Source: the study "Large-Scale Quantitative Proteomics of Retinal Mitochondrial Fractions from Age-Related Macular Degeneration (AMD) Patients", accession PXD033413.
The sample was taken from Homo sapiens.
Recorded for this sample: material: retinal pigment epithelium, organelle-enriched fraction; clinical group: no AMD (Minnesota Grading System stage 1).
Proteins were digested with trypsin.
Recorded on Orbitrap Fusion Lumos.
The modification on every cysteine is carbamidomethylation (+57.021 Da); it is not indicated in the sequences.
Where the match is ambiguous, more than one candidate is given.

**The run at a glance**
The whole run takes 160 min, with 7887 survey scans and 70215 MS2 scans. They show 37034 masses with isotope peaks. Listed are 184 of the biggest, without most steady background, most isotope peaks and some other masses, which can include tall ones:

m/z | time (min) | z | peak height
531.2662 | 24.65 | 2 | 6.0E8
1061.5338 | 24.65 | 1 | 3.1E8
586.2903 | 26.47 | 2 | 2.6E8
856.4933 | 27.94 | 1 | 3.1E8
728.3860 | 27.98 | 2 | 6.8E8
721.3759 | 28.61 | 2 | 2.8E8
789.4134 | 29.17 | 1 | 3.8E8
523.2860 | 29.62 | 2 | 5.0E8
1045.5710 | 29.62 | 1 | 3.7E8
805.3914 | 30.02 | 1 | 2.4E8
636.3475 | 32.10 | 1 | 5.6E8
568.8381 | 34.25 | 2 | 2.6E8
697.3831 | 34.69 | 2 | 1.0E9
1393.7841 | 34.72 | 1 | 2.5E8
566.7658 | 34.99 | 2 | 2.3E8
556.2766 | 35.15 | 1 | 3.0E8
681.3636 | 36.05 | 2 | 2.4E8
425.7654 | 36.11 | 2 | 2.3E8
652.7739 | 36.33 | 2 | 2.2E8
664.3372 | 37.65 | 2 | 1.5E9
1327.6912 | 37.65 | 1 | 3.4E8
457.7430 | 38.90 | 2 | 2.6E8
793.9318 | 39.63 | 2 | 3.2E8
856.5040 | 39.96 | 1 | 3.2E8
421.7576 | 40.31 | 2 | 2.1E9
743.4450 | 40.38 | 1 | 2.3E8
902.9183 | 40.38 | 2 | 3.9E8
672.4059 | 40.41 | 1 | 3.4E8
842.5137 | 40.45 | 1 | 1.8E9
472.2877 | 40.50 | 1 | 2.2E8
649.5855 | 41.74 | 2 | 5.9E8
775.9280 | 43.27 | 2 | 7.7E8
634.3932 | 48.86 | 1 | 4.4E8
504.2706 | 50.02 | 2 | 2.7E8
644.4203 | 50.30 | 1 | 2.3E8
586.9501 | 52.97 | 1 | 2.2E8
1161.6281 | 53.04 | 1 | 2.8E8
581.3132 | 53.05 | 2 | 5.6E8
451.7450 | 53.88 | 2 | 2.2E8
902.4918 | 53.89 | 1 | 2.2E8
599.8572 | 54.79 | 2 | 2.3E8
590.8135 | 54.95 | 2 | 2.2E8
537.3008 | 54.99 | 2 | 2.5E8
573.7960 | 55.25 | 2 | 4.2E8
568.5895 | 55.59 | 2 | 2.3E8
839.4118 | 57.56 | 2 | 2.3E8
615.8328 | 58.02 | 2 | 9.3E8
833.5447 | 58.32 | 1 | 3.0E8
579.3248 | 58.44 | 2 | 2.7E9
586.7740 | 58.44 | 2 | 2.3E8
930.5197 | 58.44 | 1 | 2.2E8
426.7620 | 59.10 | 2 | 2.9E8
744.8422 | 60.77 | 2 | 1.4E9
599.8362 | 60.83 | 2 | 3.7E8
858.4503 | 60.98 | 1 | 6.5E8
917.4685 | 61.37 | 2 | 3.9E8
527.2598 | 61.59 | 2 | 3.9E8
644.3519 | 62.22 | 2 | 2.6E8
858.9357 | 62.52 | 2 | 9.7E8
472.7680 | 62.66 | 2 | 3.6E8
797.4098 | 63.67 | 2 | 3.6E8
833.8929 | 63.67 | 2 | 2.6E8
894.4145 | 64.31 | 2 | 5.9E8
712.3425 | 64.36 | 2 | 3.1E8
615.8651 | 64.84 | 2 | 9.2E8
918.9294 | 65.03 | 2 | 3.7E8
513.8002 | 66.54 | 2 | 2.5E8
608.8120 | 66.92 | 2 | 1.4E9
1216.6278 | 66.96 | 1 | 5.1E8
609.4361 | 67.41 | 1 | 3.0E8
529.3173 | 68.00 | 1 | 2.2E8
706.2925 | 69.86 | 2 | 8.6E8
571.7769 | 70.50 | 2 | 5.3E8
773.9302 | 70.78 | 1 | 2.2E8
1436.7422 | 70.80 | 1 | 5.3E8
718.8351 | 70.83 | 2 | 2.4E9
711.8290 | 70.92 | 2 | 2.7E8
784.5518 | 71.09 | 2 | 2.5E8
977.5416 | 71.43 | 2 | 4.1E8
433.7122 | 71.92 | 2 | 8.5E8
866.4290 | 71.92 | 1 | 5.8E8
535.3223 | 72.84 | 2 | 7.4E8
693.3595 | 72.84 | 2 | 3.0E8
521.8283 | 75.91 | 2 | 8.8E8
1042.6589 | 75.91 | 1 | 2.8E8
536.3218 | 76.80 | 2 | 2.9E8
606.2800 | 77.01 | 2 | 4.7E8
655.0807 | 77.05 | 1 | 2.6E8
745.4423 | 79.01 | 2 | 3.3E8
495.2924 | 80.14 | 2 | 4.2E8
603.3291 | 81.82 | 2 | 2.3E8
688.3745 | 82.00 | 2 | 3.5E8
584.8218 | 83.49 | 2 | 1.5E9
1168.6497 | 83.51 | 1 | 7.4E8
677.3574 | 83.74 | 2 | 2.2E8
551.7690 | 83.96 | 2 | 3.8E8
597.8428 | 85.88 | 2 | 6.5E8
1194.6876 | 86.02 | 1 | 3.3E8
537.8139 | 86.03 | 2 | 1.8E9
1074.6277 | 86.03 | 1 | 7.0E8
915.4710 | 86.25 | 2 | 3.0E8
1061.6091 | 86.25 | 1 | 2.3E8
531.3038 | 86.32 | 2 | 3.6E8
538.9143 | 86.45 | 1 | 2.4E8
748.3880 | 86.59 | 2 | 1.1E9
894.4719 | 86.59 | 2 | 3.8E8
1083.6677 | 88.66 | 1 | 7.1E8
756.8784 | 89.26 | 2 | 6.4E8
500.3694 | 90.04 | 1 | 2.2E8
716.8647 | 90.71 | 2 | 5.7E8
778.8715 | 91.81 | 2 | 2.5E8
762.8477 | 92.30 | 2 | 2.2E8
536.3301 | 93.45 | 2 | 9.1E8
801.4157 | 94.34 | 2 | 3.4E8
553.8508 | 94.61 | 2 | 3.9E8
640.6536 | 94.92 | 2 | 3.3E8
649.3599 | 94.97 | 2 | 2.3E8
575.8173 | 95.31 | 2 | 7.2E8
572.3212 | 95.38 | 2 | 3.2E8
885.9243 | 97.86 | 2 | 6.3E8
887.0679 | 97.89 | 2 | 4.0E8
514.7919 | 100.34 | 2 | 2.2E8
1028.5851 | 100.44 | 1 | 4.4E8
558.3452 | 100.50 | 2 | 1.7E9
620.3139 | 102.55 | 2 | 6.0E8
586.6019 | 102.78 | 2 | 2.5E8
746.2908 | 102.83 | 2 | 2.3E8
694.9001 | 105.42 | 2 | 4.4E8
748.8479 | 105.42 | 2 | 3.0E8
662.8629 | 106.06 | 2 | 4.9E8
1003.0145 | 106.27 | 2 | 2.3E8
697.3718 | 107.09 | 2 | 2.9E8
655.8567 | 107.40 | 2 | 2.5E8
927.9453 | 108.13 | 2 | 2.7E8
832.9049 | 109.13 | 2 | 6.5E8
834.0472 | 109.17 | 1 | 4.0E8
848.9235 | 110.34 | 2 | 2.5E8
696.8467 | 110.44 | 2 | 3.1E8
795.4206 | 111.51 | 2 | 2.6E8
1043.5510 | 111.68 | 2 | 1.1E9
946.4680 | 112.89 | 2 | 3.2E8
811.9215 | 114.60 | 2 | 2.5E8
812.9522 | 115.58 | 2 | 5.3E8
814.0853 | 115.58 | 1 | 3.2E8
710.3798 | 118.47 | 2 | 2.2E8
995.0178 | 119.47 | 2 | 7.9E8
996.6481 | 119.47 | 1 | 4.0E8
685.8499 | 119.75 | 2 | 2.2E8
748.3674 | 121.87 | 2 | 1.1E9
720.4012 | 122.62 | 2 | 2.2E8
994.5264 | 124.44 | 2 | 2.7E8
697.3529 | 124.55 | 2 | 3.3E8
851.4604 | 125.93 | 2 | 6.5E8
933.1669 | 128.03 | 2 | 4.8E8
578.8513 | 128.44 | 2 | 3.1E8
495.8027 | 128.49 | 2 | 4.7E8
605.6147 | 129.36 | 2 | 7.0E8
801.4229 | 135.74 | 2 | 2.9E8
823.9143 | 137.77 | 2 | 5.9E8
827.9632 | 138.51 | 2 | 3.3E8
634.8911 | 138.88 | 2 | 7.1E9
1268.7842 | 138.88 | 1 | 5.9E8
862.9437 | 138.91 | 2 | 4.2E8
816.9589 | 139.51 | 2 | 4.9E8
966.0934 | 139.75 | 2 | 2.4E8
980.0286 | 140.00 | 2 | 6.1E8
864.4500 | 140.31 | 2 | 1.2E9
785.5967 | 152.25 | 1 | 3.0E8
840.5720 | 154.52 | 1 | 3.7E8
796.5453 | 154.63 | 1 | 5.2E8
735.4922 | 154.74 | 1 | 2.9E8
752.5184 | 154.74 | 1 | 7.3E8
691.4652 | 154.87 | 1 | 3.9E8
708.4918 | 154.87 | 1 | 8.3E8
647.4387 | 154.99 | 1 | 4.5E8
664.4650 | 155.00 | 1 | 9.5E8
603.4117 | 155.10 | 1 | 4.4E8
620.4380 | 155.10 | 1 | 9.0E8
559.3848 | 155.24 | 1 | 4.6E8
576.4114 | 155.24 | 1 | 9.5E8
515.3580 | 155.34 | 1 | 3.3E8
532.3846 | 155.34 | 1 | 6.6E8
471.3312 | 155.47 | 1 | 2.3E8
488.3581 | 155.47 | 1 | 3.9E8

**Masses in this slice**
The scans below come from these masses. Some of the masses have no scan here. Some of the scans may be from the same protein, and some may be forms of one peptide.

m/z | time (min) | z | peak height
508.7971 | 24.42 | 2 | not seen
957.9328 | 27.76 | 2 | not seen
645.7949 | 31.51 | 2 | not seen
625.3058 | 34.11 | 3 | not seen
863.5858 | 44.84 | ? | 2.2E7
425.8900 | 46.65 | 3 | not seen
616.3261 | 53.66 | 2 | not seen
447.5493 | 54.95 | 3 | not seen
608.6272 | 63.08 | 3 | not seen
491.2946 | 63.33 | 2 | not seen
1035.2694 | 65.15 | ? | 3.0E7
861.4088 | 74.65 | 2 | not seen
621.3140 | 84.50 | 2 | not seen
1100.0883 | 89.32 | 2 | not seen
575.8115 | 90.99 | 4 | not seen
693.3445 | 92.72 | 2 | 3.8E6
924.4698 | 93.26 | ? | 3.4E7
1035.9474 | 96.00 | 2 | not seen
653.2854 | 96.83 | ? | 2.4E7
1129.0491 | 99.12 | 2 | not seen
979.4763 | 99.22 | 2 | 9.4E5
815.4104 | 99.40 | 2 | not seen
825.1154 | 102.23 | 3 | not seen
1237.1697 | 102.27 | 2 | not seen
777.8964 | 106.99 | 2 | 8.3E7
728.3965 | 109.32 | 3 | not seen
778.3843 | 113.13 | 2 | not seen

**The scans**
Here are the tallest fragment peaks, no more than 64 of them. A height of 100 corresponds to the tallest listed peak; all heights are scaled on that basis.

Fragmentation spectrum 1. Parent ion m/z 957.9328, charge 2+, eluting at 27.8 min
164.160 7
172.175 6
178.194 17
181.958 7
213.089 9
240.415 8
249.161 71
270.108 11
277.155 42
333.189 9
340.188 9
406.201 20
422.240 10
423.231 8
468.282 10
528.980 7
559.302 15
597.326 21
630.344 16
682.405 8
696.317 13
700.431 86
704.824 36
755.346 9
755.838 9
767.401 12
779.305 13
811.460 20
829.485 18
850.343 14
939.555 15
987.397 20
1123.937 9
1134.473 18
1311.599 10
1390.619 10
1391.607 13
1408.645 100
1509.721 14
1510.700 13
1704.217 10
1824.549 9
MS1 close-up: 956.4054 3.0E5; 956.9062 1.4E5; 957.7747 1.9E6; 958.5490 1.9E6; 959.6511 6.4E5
Labelled peaks: 422.240 [y(3) +FQK], 559.302 [y(4) +H], 630.344 [y(5) +A], 767.401 [y(6) +H], 1311.599 [y(11)], 1408.645 [y(12) +P], 704.824 [y(12)^2], 755.346 [y(13)^2 +T], 277.155 [b(2) +YL], 406.201 [b(3) +E], 1390.619 [y(12)-H2O], 1391.607 [y(12)-NH3], 696.317 [y(12)-NH3^2], 249.161 [a(2)]
Top candidate: YLETPGDENEHAHFQK
How sure: 0.90
From: Amyloid-beta precursor protein (APP, P05067)

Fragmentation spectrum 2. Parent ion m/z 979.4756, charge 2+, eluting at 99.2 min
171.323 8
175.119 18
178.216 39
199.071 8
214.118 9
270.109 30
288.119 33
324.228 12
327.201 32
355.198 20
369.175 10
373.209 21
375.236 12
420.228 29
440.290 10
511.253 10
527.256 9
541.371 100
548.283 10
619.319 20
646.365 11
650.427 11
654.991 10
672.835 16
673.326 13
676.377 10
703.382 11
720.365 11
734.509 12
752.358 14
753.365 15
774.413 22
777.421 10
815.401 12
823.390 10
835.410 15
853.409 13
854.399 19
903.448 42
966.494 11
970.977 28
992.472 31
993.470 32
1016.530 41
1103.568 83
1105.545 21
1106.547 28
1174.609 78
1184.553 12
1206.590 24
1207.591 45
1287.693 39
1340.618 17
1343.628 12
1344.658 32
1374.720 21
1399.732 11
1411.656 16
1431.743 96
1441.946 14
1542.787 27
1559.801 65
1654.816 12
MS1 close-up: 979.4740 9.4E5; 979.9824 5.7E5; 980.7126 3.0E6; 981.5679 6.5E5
Labelled peaks: 420.228 [y(3) +CLK], 548.283 [y(4) +Q], 619.319 [y(5) +A], 992.472 [y(9)], 1105.545 [y(10) +L], 1206.590 [y(11) +T], 752.358 [b(7)], 853.409 [b(8) +T], 966.494 [b(9) +L], 720.365 [y(13)-NH3^2], 369.175 [b(4)-H2O], 835.410 [b(8)-H2O], 970.977 [p-NH3^2], 993.470 [y(9) M+1], 1106.547 [y(10) M+1]
Top candidate: LSEGDIHTLGCGVAQCLK
How sure: 0.90
From: Integrin alpha-V (ITGAV, P06756)

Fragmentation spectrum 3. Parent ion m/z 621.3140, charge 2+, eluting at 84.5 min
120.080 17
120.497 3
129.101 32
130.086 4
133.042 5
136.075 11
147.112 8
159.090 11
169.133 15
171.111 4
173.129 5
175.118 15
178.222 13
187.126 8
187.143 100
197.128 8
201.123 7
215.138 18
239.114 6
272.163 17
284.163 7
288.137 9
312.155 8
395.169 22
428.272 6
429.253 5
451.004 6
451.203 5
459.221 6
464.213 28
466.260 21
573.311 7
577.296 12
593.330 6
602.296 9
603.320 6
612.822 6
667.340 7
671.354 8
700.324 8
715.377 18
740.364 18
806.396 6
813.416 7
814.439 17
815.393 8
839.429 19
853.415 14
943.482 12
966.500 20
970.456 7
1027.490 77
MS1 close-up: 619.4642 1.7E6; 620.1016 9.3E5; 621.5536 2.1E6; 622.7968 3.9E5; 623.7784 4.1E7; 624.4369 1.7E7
Labelled peaks: 147.112 [y(1) +K], 464.213 [y(4) +YD(-h2o)G], 577.296 [y(5) +I], 740.364 [y(6) +Y], 839.429 [y(7) +V], 970.456 [y(8) +M], 1027.490 [y(9) +G], 215.138 [b(2) +TL], 272.163 [b(3) +G], 129.101 [y(1)-H2O], 130.086 [y(1)-NH3], 197.128 [b(2)-H2O], 187.143 [a(2)], 171.111 [int LG], 288.137 [int GMV], 451.203 [int GMVY], 136.075 [Imm-Y]
Top candidate: TLGMVYIYD(-h2o)GK
How sure: 0.85
Competing matches: something else - 0.15
From: Integrin alpha-V (ITGAV, P06756)

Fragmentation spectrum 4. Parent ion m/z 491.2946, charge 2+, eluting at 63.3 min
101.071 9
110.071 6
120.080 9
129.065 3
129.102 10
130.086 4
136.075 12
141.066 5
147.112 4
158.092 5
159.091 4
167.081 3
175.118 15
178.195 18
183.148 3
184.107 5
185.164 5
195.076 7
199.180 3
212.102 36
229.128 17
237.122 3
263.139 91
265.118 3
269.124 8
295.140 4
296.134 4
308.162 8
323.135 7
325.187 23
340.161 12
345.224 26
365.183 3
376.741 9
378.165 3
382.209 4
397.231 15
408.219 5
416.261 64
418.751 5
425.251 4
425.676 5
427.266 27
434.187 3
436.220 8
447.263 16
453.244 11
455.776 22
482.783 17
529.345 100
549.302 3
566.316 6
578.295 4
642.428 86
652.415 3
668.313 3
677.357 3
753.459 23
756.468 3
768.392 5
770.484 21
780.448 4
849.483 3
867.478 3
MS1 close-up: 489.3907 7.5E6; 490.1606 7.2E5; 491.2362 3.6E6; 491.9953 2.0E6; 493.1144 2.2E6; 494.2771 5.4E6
Labelled peaks: 175.118 [y(1) +R], 345.224 [y(3) +GL], 416.261 [y(4) +A], 529.345 [y(5) +L], 642.428 [y(6) +L], 770.484 [y(7) +Q], 427.266 [y(8)^2 +T(-h2o)], 455.776 [y(9)^2 +G], 129.065 [b(2) +AG], 212.102 [b(3) +T(-h2o)], 340.161 [b(4) +Q], 453.244 [b(5) +L], 158.092 [y(1)-NH3], 753.459 [y(7)-NH3], 418.751 [y(8)-NH3^2], 447.263 [y(9)-NH3^2], 323.135 [b(4)-NH3], 436.220 [b(5)-NH3], 549.302 [b(6)-NH3], 677.357 [b(8)-NH3], 101.071 [a(2)], 184.107 [a(3)], 425.251 [a(5)], 482.783 [p-NH3^2], 141.066 [int GT(-h2o)], 269.124 [int GT(-h2o)Q], 325.187 [int T(-h2o)QL], 382.209 [int GT(-h2o)QL]
Top candidate: AGT(-h2o)QLLAGLR
How sure: 0.90
From: Integrin alpha-V (ITGAV, P06756)

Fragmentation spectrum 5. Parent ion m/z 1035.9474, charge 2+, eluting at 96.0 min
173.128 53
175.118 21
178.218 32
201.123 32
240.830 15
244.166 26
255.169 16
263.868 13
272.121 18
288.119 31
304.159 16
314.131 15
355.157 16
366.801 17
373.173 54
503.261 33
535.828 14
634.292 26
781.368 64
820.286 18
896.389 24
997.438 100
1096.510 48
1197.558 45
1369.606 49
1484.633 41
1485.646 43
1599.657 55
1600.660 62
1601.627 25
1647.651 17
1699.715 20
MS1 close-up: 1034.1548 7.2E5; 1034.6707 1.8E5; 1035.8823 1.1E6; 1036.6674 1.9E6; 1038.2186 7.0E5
Labelled peaks: 175.118 [y(1) +R], 304.159 [y(2) +E], 503.261 [y(4) +AQ], 634.292 [y(5) +M], 781.368 [y(6) +F], 896.389 [y(7) +D], 997.438 [y(8) +T], 1096.510 [y(9) +V], 1197.558 [y(10) +T], 1369.606 [y(12) +GD], 1484.633 [y(13) +D], 1599.657 [y(14) +D], 201.123 [b(2) +SL], 373.173 [b(4) +GD], 355.157 [b(4)-H2O], 173.128 [a(2)], 272.121 [int GDV], 1485.646 [y(13) M+1], 1600.660 [y(14) M+1]
Top candidate: SLGDVDDGDTVTDFMAQER
How sure: 0.99
From: Ribosome-releasing factor 2, mitochondrial (GFM2, Q969S9)

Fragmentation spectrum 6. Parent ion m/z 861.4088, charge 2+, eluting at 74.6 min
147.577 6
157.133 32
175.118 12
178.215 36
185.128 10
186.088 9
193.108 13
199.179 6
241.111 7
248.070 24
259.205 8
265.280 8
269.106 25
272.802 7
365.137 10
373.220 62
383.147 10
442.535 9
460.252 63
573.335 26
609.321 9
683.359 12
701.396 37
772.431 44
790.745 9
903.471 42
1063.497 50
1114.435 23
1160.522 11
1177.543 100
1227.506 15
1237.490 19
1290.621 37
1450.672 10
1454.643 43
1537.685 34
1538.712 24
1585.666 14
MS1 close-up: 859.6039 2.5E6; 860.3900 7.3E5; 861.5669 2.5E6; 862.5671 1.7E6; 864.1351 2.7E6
Labelled peaks: 175.118 [y(1) +R], 373.220 [y(3) +PT], 460.252 [y(4) +S], 573.335 [y(5) +L], 701.396 [y(6) +Q], 772.431 [y(7) +A], 903.471 [y(8) +M], 1063.497 [y(9) +C], 1177.543 [y(10) +N], 1290.621 [y(11) +L], 1450.672 [y(12) +C], 1537.685 [y(13) +S], 185.128 [b(2) +AI], 1160.522 [y(10)-NH3], 157.133 [a(2)], 248.070 [int SC]
Top candidate: AISCLNCMAQLSPTR
How sure: 0.99
From: Wolframin (WFS1, O76024)

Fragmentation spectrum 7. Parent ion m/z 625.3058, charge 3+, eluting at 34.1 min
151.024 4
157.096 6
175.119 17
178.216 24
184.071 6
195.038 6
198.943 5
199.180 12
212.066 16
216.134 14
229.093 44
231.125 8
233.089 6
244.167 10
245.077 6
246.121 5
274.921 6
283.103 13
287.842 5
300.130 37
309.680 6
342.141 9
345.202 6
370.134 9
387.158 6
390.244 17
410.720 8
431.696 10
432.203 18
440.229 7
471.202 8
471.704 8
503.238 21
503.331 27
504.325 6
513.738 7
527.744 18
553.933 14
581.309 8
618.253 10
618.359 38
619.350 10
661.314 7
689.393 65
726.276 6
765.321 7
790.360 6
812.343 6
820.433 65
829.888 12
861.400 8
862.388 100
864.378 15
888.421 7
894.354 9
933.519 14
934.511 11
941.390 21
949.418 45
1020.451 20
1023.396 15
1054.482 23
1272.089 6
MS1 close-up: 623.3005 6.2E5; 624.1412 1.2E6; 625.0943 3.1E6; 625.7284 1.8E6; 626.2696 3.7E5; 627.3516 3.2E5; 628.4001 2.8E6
Labelled peaks: 175.119 [y(1) +R], 390.244 [y(3) +SK], 503.331 [y(4) +I], 618.359 [y(5) +D], 309.680 [y(5)^2], 689.393 [y(6) +A], 345.202 [y(6)^2], 820.433 [y(7) +M], 410.720 [y(7)^2], 933.519 [y(8) +L], 829.888 [y(14)^2], 216.134 [b(2) +SK], 440.229 [b(4) +HS], 812.343 [b(7) +EQD], 941.390 [b(8) +E], 471.202 [b(8)^2], 1054.482 [b(9) +L], 527.744 [b(9)^2], 471.704 [b(8)^2 M+1]
Top candidate: SKHSEQDELMADISKR
How sure: 0.99
From: Melanoma inhibitory activity protein 2 (MIA2, Q96PC5)
Probable co-eluting peptide: NNASPFDAPCR (2+, m/z 624.77): 229.093 [b(2)], 300.130 [b(3)], 432.203 [y(3)], 503.238 [y(4)], 862.388 [y(7)], 949.418 [y(8)], 1020.451 [y(9)]

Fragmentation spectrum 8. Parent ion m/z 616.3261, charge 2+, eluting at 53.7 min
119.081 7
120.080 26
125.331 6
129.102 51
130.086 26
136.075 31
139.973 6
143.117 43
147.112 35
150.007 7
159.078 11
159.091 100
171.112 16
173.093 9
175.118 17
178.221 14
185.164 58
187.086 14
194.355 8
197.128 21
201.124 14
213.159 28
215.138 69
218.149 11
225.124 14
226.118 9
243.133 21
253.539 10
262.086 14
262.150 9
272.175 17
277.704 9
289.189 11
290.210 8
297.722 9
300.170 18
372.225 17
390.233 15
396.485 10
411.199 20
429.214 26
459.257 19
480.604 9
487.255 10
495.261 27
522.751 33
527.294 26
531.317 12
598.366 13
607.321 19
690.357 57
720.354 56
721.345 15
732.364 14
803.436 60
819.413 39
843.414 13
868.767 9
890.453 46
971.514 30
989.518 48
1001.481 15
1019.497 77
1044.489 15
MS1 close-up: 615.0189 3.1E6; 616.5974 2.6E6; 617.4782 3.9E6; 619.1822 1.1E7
Labelled peaks: 147.112 [y(1) +K], 218.149 [y(2) +A], 289.189 [y(3) +A], 390.233 [y(4) +T], 527.294 [y(5) +H], 690.357 [y(6) +Y], 803.436 [y(7) +L], 989.518 [y(8) +W], 495.261 [y(8)^2], 243.133 [b(2) +EL], 429.214 [b(3) +W], 129.102 [y(1)-H2O], 130.086 [y(1)-NH3], 201.124 [y(2)-NH3], 372.225 [y(4)-H2O], 971.514 [y(8)-H2O], 225.124 [b(2)-H2O], 411.199 [b(3)-H2O], 215.138 [a(2)], 607.321 [p-H2O^2], 173.093 [int TA], 272.175 [int LW-CO], 300.170 [int LW], 136.075 [Imm-Y], 159.091 [Imm-W]
Top candidate: ELWLYHTAAK
How sure: 0.99
From: Volume-regulated anion channel subunit LRRC8A (LRRC8A, Q8IWT6)

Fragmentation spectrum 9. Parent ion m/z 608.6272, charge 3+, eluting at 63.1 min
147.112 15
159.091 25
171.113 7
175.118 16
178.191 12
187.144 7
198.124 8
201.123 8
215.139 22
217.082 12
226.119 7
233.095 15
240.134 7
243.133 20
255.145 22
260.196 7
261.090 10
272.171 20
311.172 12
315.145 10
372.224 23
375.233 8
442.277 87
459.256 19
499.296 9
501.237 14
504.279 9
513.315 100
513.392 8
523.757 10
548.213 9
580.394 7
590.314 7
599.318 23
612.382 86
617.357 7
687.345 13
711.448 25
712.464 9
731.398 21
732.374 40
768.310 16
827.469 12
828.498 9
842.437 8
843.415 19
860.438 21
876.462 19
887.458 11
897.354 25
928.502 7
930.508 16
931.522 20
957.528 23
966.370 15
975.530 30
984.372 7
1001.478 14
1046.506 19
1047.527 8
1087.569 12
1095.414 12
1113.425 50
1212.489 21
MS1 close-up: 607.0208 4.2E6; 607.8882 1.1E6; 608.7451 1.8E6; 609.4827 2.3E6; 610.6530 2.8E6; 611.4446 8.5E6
Labelled peaks: 175.118 [y(1) +R], 272.171 [y(2) +P], 442.277 [y(4) +GI], 513.315 [y(5) +A], 612.382 [y(6) +V], 711.448 [y(7) +V], 768.310 [b(7)], 897.354 [b(8) +E], 984.372 [b(9) +S], 1113.425 [b(10) +E], 1212.489 [b(11) +V], 255.145 [y(2)-NH3], 966.370 [b(9)-H2O], 1095.414 [b(10)-H2O], 548.213 [b(10)-H2O^2], 171.113 [int GI], 215.139 [int IE-CO], 217.082 [int ES], 243.133 [int IE]
Top candidate: GQDHCGIESEVVAGIPR
How sure: 0.99
From: Cathepsin B (CTSB, P07858)

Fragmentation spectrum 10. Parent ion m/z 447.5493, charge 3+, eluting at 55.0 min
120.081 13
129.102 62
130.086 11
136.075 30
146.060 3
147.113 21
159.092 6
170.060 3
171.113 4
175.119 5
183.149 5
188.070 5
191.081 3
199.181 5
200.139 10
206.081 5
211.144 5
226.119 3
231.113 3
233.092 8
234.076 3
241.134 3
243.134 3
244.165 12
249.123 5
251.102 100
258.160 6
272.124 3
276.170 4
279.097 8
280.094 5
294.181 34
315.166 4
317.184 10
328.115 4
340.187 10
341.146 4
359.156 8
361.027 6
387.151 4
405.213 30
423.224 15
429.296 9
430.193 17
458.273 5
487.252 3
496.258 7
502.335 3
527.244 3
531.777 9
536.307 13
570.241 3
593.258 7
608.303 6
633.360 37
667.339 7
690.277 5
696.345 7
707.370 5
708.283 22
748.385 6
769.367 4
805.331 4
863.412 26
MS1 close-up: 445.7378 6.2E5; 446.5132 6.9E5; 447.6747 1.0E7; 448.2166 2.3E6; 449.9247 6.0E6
Labelled peaks: 147.113 [y(1) +K], 294.181 [y(2) +F], 423.224 [y(3) +E], 536.307 [y(4) +L], 633.360 [y(5) +P], 317.184 [y(5)^2], 748.385 [y(6) +D], 863.412 [y(7) +D], 496.258 [y(8)^2 +K], 531.777 [y(9)^2 +A], 279.097 [b(2) +DY], 593.258 [b(5) +AKD], 708.283 [b(6) +D], 805.331 [b(7) +P], 129.102 [y(1)-H2O], 130.086 [y(1)-NH3], 276.170 [y(2)-H2O], 405.213 [y(3)-H2O], 487.252 [y(8)-H2O^2], 690.277 [b(6)-H2O], 251.102 [a(2)], 183.149 [int PL-CO], 200.139 [int AK], 211.144 [int PL], 243.134 [int LE], 315.166 [int AKD], 328.115 [int DDP], 340.187 [int PLE], 359.156 [int KDD], 430.193 [int AKDD], 120.081 [Imm-F], 136.075 [Imm-Y]
Top candidate: DYAKDDPLEFK
How sure: 0.99
From: Integrin alpha-V (ITGAV, P06756)

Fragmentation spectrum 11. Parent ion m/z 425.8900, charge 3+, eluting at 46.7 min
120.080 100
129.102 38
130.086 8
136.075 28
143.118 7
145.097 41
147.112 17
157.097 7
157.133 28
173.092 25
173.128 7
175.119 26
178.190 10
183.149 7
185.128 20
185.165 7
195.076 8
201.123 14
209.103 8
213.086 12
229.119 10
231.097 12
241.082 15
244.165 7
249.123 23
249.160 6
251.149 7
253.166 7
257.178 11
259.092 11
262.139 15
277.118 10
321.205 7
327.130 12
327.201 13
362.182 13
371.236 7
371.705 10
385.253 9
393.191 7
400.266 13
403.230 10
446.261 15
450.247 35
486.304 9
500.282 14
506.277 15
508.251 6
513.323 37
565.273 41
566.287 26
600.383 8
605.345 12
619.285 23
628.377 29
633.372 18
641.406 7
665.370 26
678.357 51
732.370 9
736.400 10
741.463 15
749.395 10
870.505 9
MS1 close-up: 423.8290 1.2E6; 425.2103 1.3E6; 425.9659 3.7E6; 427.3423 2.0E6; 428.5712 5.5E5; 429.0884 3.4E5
Labelled peaks: 147.112 [y(1) +K], 244.165 [y(2) +P], 400.266 [y(3) +R], 257.178 [y(4)^2 +I], 628.377 [y(5) +D], 741.463 [y(6) +L], 371.236 [y(6)^2], 870.505 [y(7) +E], 500.282 [y(8)^2 +E], 277.118 [b(2) +FE], 565.273 [b(9)^2], 129.102 [y(1)-H2O], 130.086 [y(1)-NH3], 249.123 [a(2)], 120.080 [Imm-F]
Top candidate: FEEELDIRPK
How sure: 0.99
From: Solute carrier family 12 member 4 (SLC12A4, Q9UP95)

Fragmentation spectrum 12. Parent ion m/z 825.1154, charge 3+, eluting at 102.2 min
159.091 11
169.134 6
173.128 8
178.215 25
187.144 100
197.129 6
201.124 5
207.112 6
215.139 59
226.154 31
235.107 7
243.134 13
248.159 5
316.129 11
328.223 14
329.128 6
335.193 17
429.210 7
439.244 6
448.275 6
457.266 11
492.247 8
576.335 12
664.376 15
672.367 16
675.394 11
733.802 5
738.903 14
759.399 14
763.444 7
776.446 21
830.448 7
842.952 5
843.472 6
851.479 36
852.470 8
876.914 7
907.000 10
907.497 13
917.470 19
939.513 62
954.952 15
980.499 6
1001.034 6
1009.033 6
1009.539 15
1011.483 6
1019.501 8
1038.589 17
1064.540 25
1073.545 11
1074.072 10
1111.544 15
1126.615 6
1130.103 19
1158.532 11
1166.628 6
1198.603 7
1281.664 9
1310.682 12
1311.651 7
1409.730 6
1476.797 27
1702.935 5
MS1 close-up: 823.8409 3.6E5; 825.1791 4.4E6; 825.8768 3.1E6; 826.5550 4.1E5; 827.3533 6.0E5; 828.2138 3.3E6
Labelled peaks: 248.159 [y(2) +TK], 335.193 [y(3) +S], 448.275 [y(4) +I], 576.335 [y(5) +Q], 675.394 [y(6) +V], 776.446 [y(7) +T], 939.513 [y(8) +Y], 1038.589 [y(9) +V], 1166.628 [y(10) +Q], 1476.797 [y(13) +PVN], 738.903 [y(13)^2], 851.479 [y(15)^2 +PK], 1009.033 [y(17)^2 +WE], 1073.545 [y(18)^2 +E], 1130.103 [y(19)^2 +L], 215.139 [b(2) +TI], 328.223 [b(3) +L], 457.266 [b(4) +E], 842.952 [y(15)-NH3^2], 907.000 [y(16)-H2O^2], 907.497 [y(16)-NH3^2], 1064.540 [y(18)-H2O^2], 197.129 [b(2)-H2O], 980.499 [b(8)-NH3], 759.399 [b(13)-NH3^2], 187.144 [a(2)], 173.128 [int TV-CO], 201.124 [int TV], 226.154 [int PK], 243.134 [int LE], 316.129 [int EW], 429.210 [int LEW], 492.247 [int QVYT], 664.376 [int PKPVNQ], 159.091 [Imm-W], 1009.539 [y(17)^2 M+1]
Top candidate: TILEWEPKPVNQVYTVQISTK
How sure: 0.99
From: Tissue factor (F3, P13726)

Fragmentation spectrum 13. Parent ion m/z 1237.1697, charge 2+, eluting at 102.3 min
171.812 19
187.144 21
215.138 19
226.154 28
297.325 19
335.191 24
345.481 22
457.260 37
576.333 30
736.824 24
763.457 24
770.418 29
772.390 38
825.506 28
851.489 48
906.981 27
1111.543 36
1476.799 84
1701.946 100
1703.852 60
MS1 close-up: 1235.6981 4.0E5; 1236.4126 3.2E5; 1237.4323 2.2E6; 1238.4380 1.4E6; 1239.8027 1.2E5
The same neutral mass as scan 12, in a different charge state and at about the same time. The peaks in common include scan 12's b(2), b(4), y(3), y(5) and y(13).
Labelled peaks: 335.191 [y(3) +STK], 576.333 [y(5) +QI], 1476.799 [y(13)], 1701.946 [y(15) +PK], 215.138 [b(2) +TI], 457.260 [b(4) +LE], 772.390 [b(6) +WE], 187.144 [a(2)], 226.154 [int PK]
Top candidate: TILEWEPKPVNQVYTVQISTK
How sure: 0.90
From: Tissue factor (F3, P13726)

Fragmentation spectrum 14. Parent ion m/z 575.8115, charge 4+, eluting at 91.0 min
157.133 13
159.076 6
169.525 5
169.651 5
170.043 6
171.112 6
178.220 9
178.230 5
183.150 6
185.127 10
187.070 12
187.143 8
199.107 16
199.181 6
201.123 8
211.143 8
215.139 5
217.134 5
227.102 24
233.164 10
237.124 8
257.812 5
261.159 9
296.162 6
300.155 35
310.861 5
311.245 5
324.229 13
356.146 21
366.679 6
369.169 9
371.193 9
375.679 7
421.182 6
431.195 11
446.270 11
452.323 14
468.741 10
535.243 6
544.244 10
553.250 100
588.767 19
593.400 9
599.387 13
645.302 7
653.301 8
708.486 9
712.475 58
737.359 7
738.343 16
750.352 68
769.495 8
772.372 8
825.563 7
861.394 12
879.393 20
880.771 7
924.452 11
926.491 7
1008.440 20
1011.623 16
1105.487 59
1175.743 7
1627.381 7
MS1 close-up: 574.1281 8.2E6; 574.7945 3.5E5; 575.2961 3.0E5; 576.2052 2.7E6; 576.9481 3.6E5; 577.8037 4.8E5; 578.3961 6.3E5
Labelled peaks: 653.301 [y(6)], 750.352 [y(7) +P], 375.679 [y(7)^2], 879.393 [y(8) +E], 1008.440 [y(9) +E], 1105.487 [y(10) +P], 553.250 [y(10)^2], 369.169 [y(10)^3], 588.767 [y(11)^2 +A], 645.302 [y(12)^2 +L], 738.343 [y(14)^2 +GE], 261.159 [b(2) +FL], 599.387 [b(5) +KPL], 712.475 [b(6) +L], 825.563 [b(7) +I], 1011.623 [b(9) +GE], 421.182 [y(4)-NH3], 366.679 [y(7)-H2O^2], 861.394 [y(8)-H2O], 431.195 [y(8)-H2O^2], 544.244 [y(10)-H2O^2], 233.164 [a(2)], 157.133 [int LA-CO], 159.076 [int GE-CO], 171.112 [int IG], 183.150 [int PL-CO], 185.127 [int LA], 187.070 [int GE], 199.107 [int PE-CO], 211.143 [int PL], 227.102 [int PE], 300.155 [int IGE], 324.229 [int PLL], 356.146 [int PEE], 371.193 [int GELA], 452.323 [int LKPL]
Top candidate: FLKPLLIGELAPEEPSQD(-h2o)HGK
How sure: 0.70
Competing matches: FLKPLLIGELAPEEPS(-h2o)QDHGK - 0.15
From: Acyl-CoA 6-desaturase (FADS2, O95864)

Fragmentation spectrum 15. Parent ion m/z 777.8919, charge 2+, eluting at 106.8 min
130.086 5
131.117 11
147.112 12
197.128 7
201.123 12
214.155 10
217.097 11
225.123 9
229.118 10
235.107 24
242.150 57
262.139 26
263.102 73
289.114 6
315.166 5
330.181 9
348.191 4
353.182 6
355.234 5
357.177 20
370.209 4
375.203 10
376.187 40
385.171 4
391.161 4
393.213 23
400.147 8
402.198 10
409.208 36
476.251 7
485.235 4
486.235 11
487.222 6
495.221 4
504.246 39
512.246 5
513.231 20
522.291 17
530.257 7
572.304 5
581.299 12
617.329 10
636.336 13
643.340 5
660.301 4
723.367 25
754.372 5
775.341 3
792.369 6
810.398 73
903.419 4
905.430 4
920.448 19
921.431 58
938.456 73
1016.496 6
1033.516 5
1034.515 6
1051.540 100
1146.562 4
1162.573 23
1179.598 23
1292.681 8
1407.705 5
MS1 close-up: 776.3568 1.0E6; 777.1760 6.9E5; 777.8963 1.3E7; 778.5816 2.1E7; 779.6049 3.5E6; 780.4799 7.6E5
Labelled peaks: 147.112 [y(1) +K], 262.139 [y(2) +D], 409.208 [y(3) +F], 522.291 [y(4) +L], 636.336 [y(5) +N], 723.367 [y(6) +S], 810.398 [y(7) +S], 938.456 [y(8) +Q], 1051.540 [y(9) +I], 1179.598 [y(10) +Q], 1292.681 [y(11) +L], 1407.705 [y(12) +D], 263.102 [b(2) +FD], 376.187 [b(3) +L], 504.246 [b(4) +Q], 617.329 [b(5) +I], 130.086 [y(1)-NH3], 353.182 [y(6)-H2O^2], 920.448 [y(8)-H2O], 921.431 [y(8)-NH3], 1034.515 [y(9)-NH3], 1162.573 [y(10)-NH3], 581.299 [y(10)-H2O^2], 486.235 [b(4)-H2O], 487.222 [b(4)-NH3], 235.107 [a(2)], 348.191 [a(3)], 476.251 [a(4)], 201.123 [int DL-CO], 214.155 [int LQ-CO], 229.118 [int DL], 242.150 [int LQ], 289.114 [int SSN], 315.166 [int SNL], 355.234 [int LQI], 357.177 [int DLQ], 370.209 [int QIQ], 375.203 [int NLF], 402.198 [int SSNL]
Top candidate: FDLQIQSSNLFDK
How sure: 0.99
From: Integrin alpha-V (ITGAV, P06756)

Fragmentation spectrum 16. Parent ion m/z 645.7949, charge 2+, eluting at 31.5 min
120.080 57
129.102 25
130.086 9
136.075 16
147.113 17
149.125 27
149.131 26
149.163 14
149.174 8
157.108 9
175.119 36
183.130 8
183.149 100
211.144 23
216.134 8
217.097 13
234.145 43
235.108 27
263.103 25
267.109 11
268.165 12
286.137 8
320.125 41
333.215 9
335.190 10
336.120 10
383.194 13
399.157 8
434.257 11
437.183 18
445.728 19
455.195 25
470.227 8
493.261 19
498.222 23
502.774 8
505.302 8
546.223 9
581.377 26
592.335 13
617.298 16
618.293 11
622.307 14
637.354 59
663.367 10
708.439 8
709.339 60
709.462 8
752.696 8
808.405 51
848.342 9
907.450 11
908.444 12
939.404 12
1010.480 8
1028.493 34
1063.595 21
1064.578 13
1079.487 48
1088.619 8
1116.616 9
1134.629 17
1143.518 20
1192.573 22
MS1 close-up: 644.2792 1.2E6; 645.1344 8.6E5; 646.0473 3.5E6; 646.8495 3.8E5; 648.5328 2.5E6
Labelled peaks: 147.113 [y(1) +K], 234.145 [y(2) +S], 335.190 [y(3) +T], 493.261 [y(5) +SA], 622.307 [y(6) +E], 709.339 [y(7) +S], 808.405 [y(8) +V], 1028.493 [y(10) +GY], 1143.518 [y(11) +D], 263.103 [b(2) +FD], 320.125 [b(3) +G], 129.102 [y(1)-H2O], 130.086 [y(1)-NH3], 216.134 [y(2)-H2O], 1010.480 [y(10)-H2O], 235.108 [a(2)], 336.120 [int DGY], 120.080 [Imm-F], 136.075 [Imm-Y]
Top candidate: FDGYVSESATSK
How sure: 0.99
From: Long-chain fatty acid transport protein 1 (SLC27A1, Q6PCB7)

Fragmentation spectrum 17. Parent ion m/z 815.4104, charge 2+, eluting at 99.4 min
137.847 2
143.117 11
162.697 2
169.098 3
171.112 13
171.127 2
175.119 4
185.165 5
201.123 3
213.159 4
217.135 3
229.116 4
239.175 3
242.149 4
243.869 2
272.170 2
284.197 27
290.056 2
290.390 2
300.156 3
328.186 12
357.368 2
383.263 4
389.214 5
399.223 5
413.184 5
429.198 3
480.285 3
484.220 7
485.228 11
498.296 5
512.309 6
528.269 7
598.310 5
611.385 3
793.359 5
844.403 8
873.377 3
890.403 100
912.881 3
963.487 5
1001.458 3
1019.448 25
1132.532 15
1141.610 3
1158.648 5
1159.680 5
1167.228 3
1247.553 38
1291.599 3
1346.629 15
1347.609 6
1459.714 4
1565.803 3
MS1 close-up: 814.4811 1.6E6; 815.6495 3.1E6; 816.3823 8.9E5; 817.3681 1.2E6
Labelled peaks: 175.119 [y(1) +R], 389.214 [y(3) +S(fo)V], 793.359 [y(7)], 890.403 [y(8) +P], 1019.448 [y(9) +E], 1132.532 [y(10) +L], 1247.553 [y(11) +D], 1346.629 [y(12) +V], 1459.714 [y(13) +L], 171.112 [b(2) +AV], 284.197 [b(3) +L], 383.263 [b(4) +V], 498.296 [b(5) +D], 611.385 [b(6) +L], 873.377 [y(8)-NH3], 480.285 [b(5)-H2O], 143.117 [a(2)], 185.165 [int VL-CO], 201.123 [int DL-CO], 213.159 [int VL], 229.116 [int DL], 328.186 [int LVD]
Top candidate: AVLVDLEPGTMDS(fo)VR
How sure: 0.85
Competing matches: something else - 0.15
From: Tubulin beta-4B chain (TUBB4B, P68371) (or a close relative)

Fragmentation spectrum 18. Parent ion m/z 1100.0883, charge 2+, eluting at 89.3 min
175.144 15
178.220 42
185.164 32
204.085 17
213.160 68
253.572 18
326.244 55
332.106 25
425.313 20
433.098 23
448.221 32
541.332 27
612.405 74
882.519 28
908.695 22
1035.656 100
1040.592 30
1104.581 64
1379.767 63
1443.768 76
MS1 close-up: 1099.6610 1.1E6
Labelled peaks: 541.332 [y(5)], 1104.581 [y(9)], 1443.768 [y(12) +PEL], 213.160 [b(2) +VL], 326.244 [b(3) +I], 425.313 [b(4) +V], 1040.592 [y(9)-CH4SO], 1379.767 [y(12)-CH4SO], 185.164 [a(2)]
Top candidate: VLIVSEDPELPYM(ox)RPPLSK
How sure: 0.90
From: Apoptosis-inducing factor 1, mitochondrial (AIFM1, O95831)

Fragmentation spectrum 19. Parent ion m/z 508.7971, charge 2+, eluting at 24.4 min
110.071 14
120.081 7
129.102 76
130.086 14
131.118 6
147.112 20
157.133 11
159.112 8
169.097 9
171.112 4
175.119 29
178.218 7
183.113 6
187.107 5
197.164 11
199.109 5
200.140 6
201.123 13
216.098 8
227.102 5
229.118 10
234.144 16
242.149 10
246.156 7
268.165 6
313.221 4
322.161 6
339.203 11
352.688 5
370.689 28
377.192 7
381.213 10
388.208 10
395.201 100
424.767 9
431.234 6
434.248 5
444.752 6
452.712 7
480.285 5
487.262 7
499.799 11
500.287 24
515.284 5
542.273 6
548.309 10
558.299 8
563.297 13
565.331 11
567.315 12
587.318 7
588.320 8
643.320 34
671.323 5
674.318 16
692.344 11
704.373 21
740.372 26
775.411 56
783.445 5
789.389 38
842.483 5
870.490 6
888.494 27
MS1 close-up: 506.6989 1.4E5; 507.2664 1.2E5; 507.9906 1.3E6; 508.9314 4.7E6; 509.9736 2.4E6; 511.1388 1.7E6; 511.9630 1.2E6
Labelled peaks: 147.112 [y(1) +K], 234.144 [y(2) +S], 381.213 [y(3) +F], 480.285 [y(4) +V], 567.315 [y(5) +S], 704.373 [y(6) +H], 352.688 [y(6)^2], 775.411 [y(7) +A], 388.208 [y(7)^2], 888.494 [y(8) +I], 444.752 [y(8)^2], 313.221 [b(3) +KIA], 783.445 [b(7)], 870.490 [b(8) +S], 129.102 [y(1)-H2O], 130.086 [y(1)-NH3], 842.483 [a(8)], 499.799 [p-H2O^2], 500.287 [p-NH3^2], 395.201 [int AHSV], 110.071 [Imm-H], 120.081 [Imm-F]
Top candidate: KIAHSVFSK
How sure: 0.99
From: Long-chain fatty acid transport protein 1 (SLC27A1, Q6PCB7)

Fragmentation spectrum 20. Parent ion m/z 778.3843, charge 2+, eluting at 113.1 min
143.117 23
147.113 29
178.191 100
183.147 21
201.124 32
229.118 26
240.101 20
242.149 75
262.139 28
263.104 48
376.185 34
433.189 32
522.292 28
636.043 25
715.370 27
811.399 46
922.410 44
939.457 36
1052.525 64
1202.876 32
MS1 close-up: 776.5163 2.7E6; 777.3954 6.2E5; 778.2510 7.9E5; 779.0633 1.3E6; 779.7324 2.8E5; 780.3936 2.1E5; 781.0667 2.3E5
Against scan 15, this peptide measures about 0.98 Da heavier. Shared peaks include scan 15's b(2), b(3), y(1), y(2) and y(4). Shifted by that mass: that scan's y(7) to 811.399, y(8) to 939.457, y(9) to 1052.525.
Labelled peaks: 147.113 [y(1) +K], 262.139 [y(2) +D], 522.292 [y(4) +LF], 811.399 [y(7) +SSN(deam)], 939.457 [y(8) +Q], 1052.525 [y(9) +I], 263.104 [b(2) +FD], 376.185 [b(3) +L], 922.410 [y(8)-NH3], 201.124 [int DL-CO], 229.118 [int DL], 242.149 [int LQ]
Top candidate: FDLQIQSSN(deam)LFDK
How sure: 0.95
From: Integrin alpha-V (ITGAV, P06756)

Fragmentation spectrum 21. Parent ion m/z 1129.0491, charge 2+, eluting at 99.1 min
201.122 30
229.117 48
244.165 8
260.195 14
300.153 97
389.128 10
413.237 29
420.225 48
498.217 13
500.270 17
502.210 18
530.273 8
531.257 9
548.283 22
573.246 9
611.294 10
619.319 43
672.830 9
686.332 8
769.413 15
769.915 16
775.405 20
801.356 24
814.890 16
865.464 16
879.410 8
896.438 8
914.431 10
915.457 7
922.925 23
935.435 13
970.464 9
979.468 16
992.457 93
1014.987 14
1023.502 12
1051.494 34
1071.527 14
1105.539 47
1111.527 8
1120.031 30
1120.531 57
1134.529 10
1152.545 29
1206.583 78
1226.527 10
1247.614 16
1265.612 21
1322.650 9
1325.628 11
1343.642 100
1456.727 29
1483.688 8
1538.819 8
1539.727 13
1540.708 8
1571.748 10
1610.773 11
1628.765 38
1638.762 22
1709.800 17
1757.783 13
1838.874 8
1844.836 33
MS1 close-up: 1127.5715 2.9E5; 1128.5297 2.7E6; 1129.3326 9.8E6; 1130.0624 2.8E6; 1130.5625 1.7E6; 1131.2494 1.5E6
Against scan 2, the neutral mass is about 299.15 Da heavier. Shared peaks include scan 2's y(3), y(4), y(5), y(9), y(10) and y(11). Shifted by that mass: that scan's b(7) to 1051.494 (b(10) here), b(8) to 1152.545 (b(11) here).
Labelled peaks: 260.195 [y(2) +LK], 420.225 [y(3) +C], 548.283 [y(4) +Q], 619.319 [y(5) +A], 775.405 [y(7) +GV], 935.435 [y(8) +C], 992.457 [y(9) +G], 1105.539 [y(10) +L], 1206.583 [y(11) +T], 1343.642 [y(12) +H], 1456.727 [y(13) +I], 1571.748 [y(14) +D], 1628.765 [y(15) +G], 814.890 [y(15)^2], 879.410 [y(16)^2 +E], 1844.836 [y(17) +S], 922.925 [y(17)^2], 979.468 [y(18)^2 +L], 1014.987 [y(19)^2 +A], 1071.527 [y(20)^2 +L], 229.117 [b(2) +DL], 300.153 [b(3) +A], 413.237 [b(4) +L], 500.270 [b(5) +S], 686.332 [b(7) +EG], 801.356 [b(8) +D], 914.431 [b(9) +I], 1051.494 [b(10) +H], 1152.545 [b(11) +T], 1265.612 [b(12) +L], 1322.650 [b(13) +G], 1638.762 [b(16) +CGV], 1709.800 [b(17) +A], 530.273 [y(4)-H2O], 531.257 [y(4)-NH3], 1325.628 [y(12)-H2O], 1610.773 [y(15)-H2O], 970.464 [y(18)-H2O^2], 611.294 [b(6)-H2O], 896.438 [b(9)-H2O], 1134.529 [b(11)-H2O], 1247.614 [b(12)-H2O], 201.122 [a(2)], 1023.502 [a(10)], 1120.031 [p-H2O^2], 1120.531 [p-NH3^2], 389.128 [int SEGD]
Top candidate: DLALSEGDIHTLGCGVAQCLK
How sure: 0.99
From: Integrin alpha-V (ITGAV, P06756)

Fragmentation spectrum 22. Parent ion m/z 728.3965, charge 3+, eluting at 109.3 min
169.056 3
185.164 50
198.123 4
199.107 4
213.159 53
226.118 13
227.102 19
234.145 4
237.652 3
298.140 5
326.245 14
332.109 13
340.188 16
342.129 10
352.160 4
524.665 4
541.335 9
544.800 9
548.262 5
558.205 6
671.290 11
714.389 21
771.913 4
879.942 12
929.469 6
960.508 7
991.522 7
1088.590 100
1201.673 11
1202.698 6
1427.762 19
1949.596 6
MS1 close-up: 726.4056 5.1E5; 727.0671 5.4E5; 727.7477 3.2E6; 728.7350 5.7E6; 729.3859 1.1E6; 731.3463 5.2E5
Against scan 18, this peptide measures about 15.99 Da lighter. The peaks in common include scan 18's b(2), b(3) and y(5). Shifted by that mass: that scan's y(9) to 1088.590, y(12) to 1427.762.
Labelled peaks: 234.145 [y(2) +SK], 541.335 [y(5) +PPL], 1088.590 [y(9)], 544.800 [y(9)^2], 1201.673 [y(10) +L], 1427.762 [y(12) +PE], 714.389 [y(12)^2], 879.942 [y(15)^2 +SED], 929.469 [y(16)^2 +V], 213.159 [b(2) +VL], 326.245 [b(3) +I], 185.164 [a(2)], 199.107 [int PE-CO], 227.102 [int PE], 332.109 [int SED], 340.188 [int PEL], 342.129 [int EDP], 548.262 [int PYMR]
Top candidate: VLIVSEDPELPYMRPPLSK
How sure: 0.99
From: Apoptosis-inducing factor 1, mitochondrial (AIFM1, O95831)

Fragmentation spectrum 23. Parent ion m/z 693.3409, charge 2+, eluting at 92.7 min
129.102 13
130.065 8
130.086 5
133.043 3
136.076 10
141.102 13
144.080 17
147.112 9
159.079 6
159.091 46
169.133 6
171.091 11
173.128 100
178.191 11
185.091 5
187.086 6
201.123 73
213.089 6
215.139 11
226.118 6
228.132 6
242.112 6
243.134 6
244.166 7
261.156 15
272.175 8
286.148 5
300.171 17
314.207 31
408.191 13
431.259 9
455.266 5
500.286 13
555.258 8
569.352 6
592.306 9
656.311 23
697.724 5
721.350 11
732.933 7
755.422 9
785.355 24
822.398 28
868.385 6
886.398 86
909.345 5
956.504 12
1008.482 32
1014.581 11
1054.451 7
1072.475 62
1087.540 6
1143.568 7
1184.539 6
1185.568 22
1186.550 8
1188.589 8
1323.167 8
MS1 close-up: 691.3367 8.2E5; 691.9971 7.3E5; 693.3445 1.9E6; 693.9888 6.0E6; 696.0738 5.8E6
Labelled peaks: 147.112 [y(1) +K], 261.156 [y(2) +N], 408.191 [y(3) +M(ox)], 555.258 [y(4) +F], 656.311 [y(5) +T], 785.355 [y(6) +E], 886.398 [y(7) +T], 1072.475 [y(8) +W], 1185.568 [y(9) +L], 201.123 [b(2) +SL], 314.207 [b(3) +L], 500.286 [b(4) +W], 129.102 [y(1)-H2O], 130.086 [y(1)-NH3], 592.306 [y(5)-CH4SO], 721.350 [y(6)-CH4SO], 822.398 [y(7)-CH4SO], 868.385 [y(7)-H2O], 1008.482 [y(8)-CH4SO], 173.128 [a(2)], 272.175 [int LW-CO], 300.171 [int LW], 159.091 [Imm-W]
Top candidate: SLLWTETFM(ox)NK
How sure: 0.99
From: Integrin alpha-V (ITGAV, P06756)

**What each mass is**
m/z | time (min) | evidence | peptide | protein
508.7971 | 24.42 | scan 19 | KIAHSVFSK | SLC27A1
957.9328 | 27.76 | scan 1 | YLETPGDENEHAHFQK | APP
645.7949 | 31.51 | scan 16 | FDGYVSESATSK | SLC27A1
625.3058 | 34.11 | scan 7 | SKHSEQDELMADISKR | MIA2
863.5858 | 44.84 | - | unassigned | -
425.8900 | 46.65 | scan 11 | FEEELDIRPK | SLC12A4
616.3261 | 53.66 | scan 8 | ELWLYHTAAK | LRRC8A
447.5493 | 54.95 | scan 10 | DYAKDDPLEFK | ITGAV
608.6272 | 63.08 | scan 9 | GQDHCGIESEVVAGIPR | CTSB
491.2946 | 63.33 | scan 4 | AGT(-h2o)QLLAGLR | ITGAV
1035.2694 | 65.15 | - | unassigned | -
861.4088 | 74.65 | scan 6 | AISCLNCMAQLSPTR | WFS1
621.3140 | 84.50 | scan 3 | TLGMVYIYD(-h2o)GK | ITGAV
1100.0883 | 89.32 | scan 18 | VLIVSEDPELPYM(ox)RPPLSK | AIFM1
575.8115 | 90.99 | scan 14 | FLKPLLIGELAPEEPSQD(-h2o)HGK (site uncertain) | FADS2
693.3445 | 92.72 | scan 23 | SLLWTETFM(ox)NK | ITGAV
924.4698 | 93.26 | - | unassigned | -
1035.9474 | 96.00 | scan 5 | SLGDVDDGDTVTDFMAQER | GFM2
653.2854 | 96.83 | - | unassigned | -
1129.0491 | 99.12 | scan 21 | DLALSEGDIHTLGCGVAQCLK | ITGAV
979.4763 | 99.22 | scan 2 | LSEGDIHTLGCGVAQCLK | ITGAV
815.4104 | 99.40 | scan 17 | AVLVDLEPGTMDS(fo)VR | TUBB4B (or a close relative)
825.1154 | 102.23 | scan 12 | TILEWEPKPVNQVYTVQISTK | F3
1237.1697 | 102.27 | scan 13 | TILEWEPKPVNQVYTVQISTK | F3
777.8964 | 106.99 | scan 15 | FDLQIQSSNLFDK | ITGAV
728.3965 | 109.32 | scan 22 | VLIVSEDPELPYMRPPLSK | AIFM1
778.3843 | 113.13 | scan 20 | FDLQIQSSN(deam)LFDK | ITGAV

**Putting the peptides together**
- Scans 2, 3, 4, 10, 15, 20, 21 and 23: 7 peptides of Integrin alpha-V (ITGAV, P06756). These scans cover residues 109-119, 279-289, 719-728, 743-755, 891-911 and 931-941 of its 1048 residues.
- Scans 16 and 19: 2 peptides of Long-chain fatty acid transport protein 1 (SLC27A1, Q6PCB7). These scans cover residues 463-483 of its 646 residues.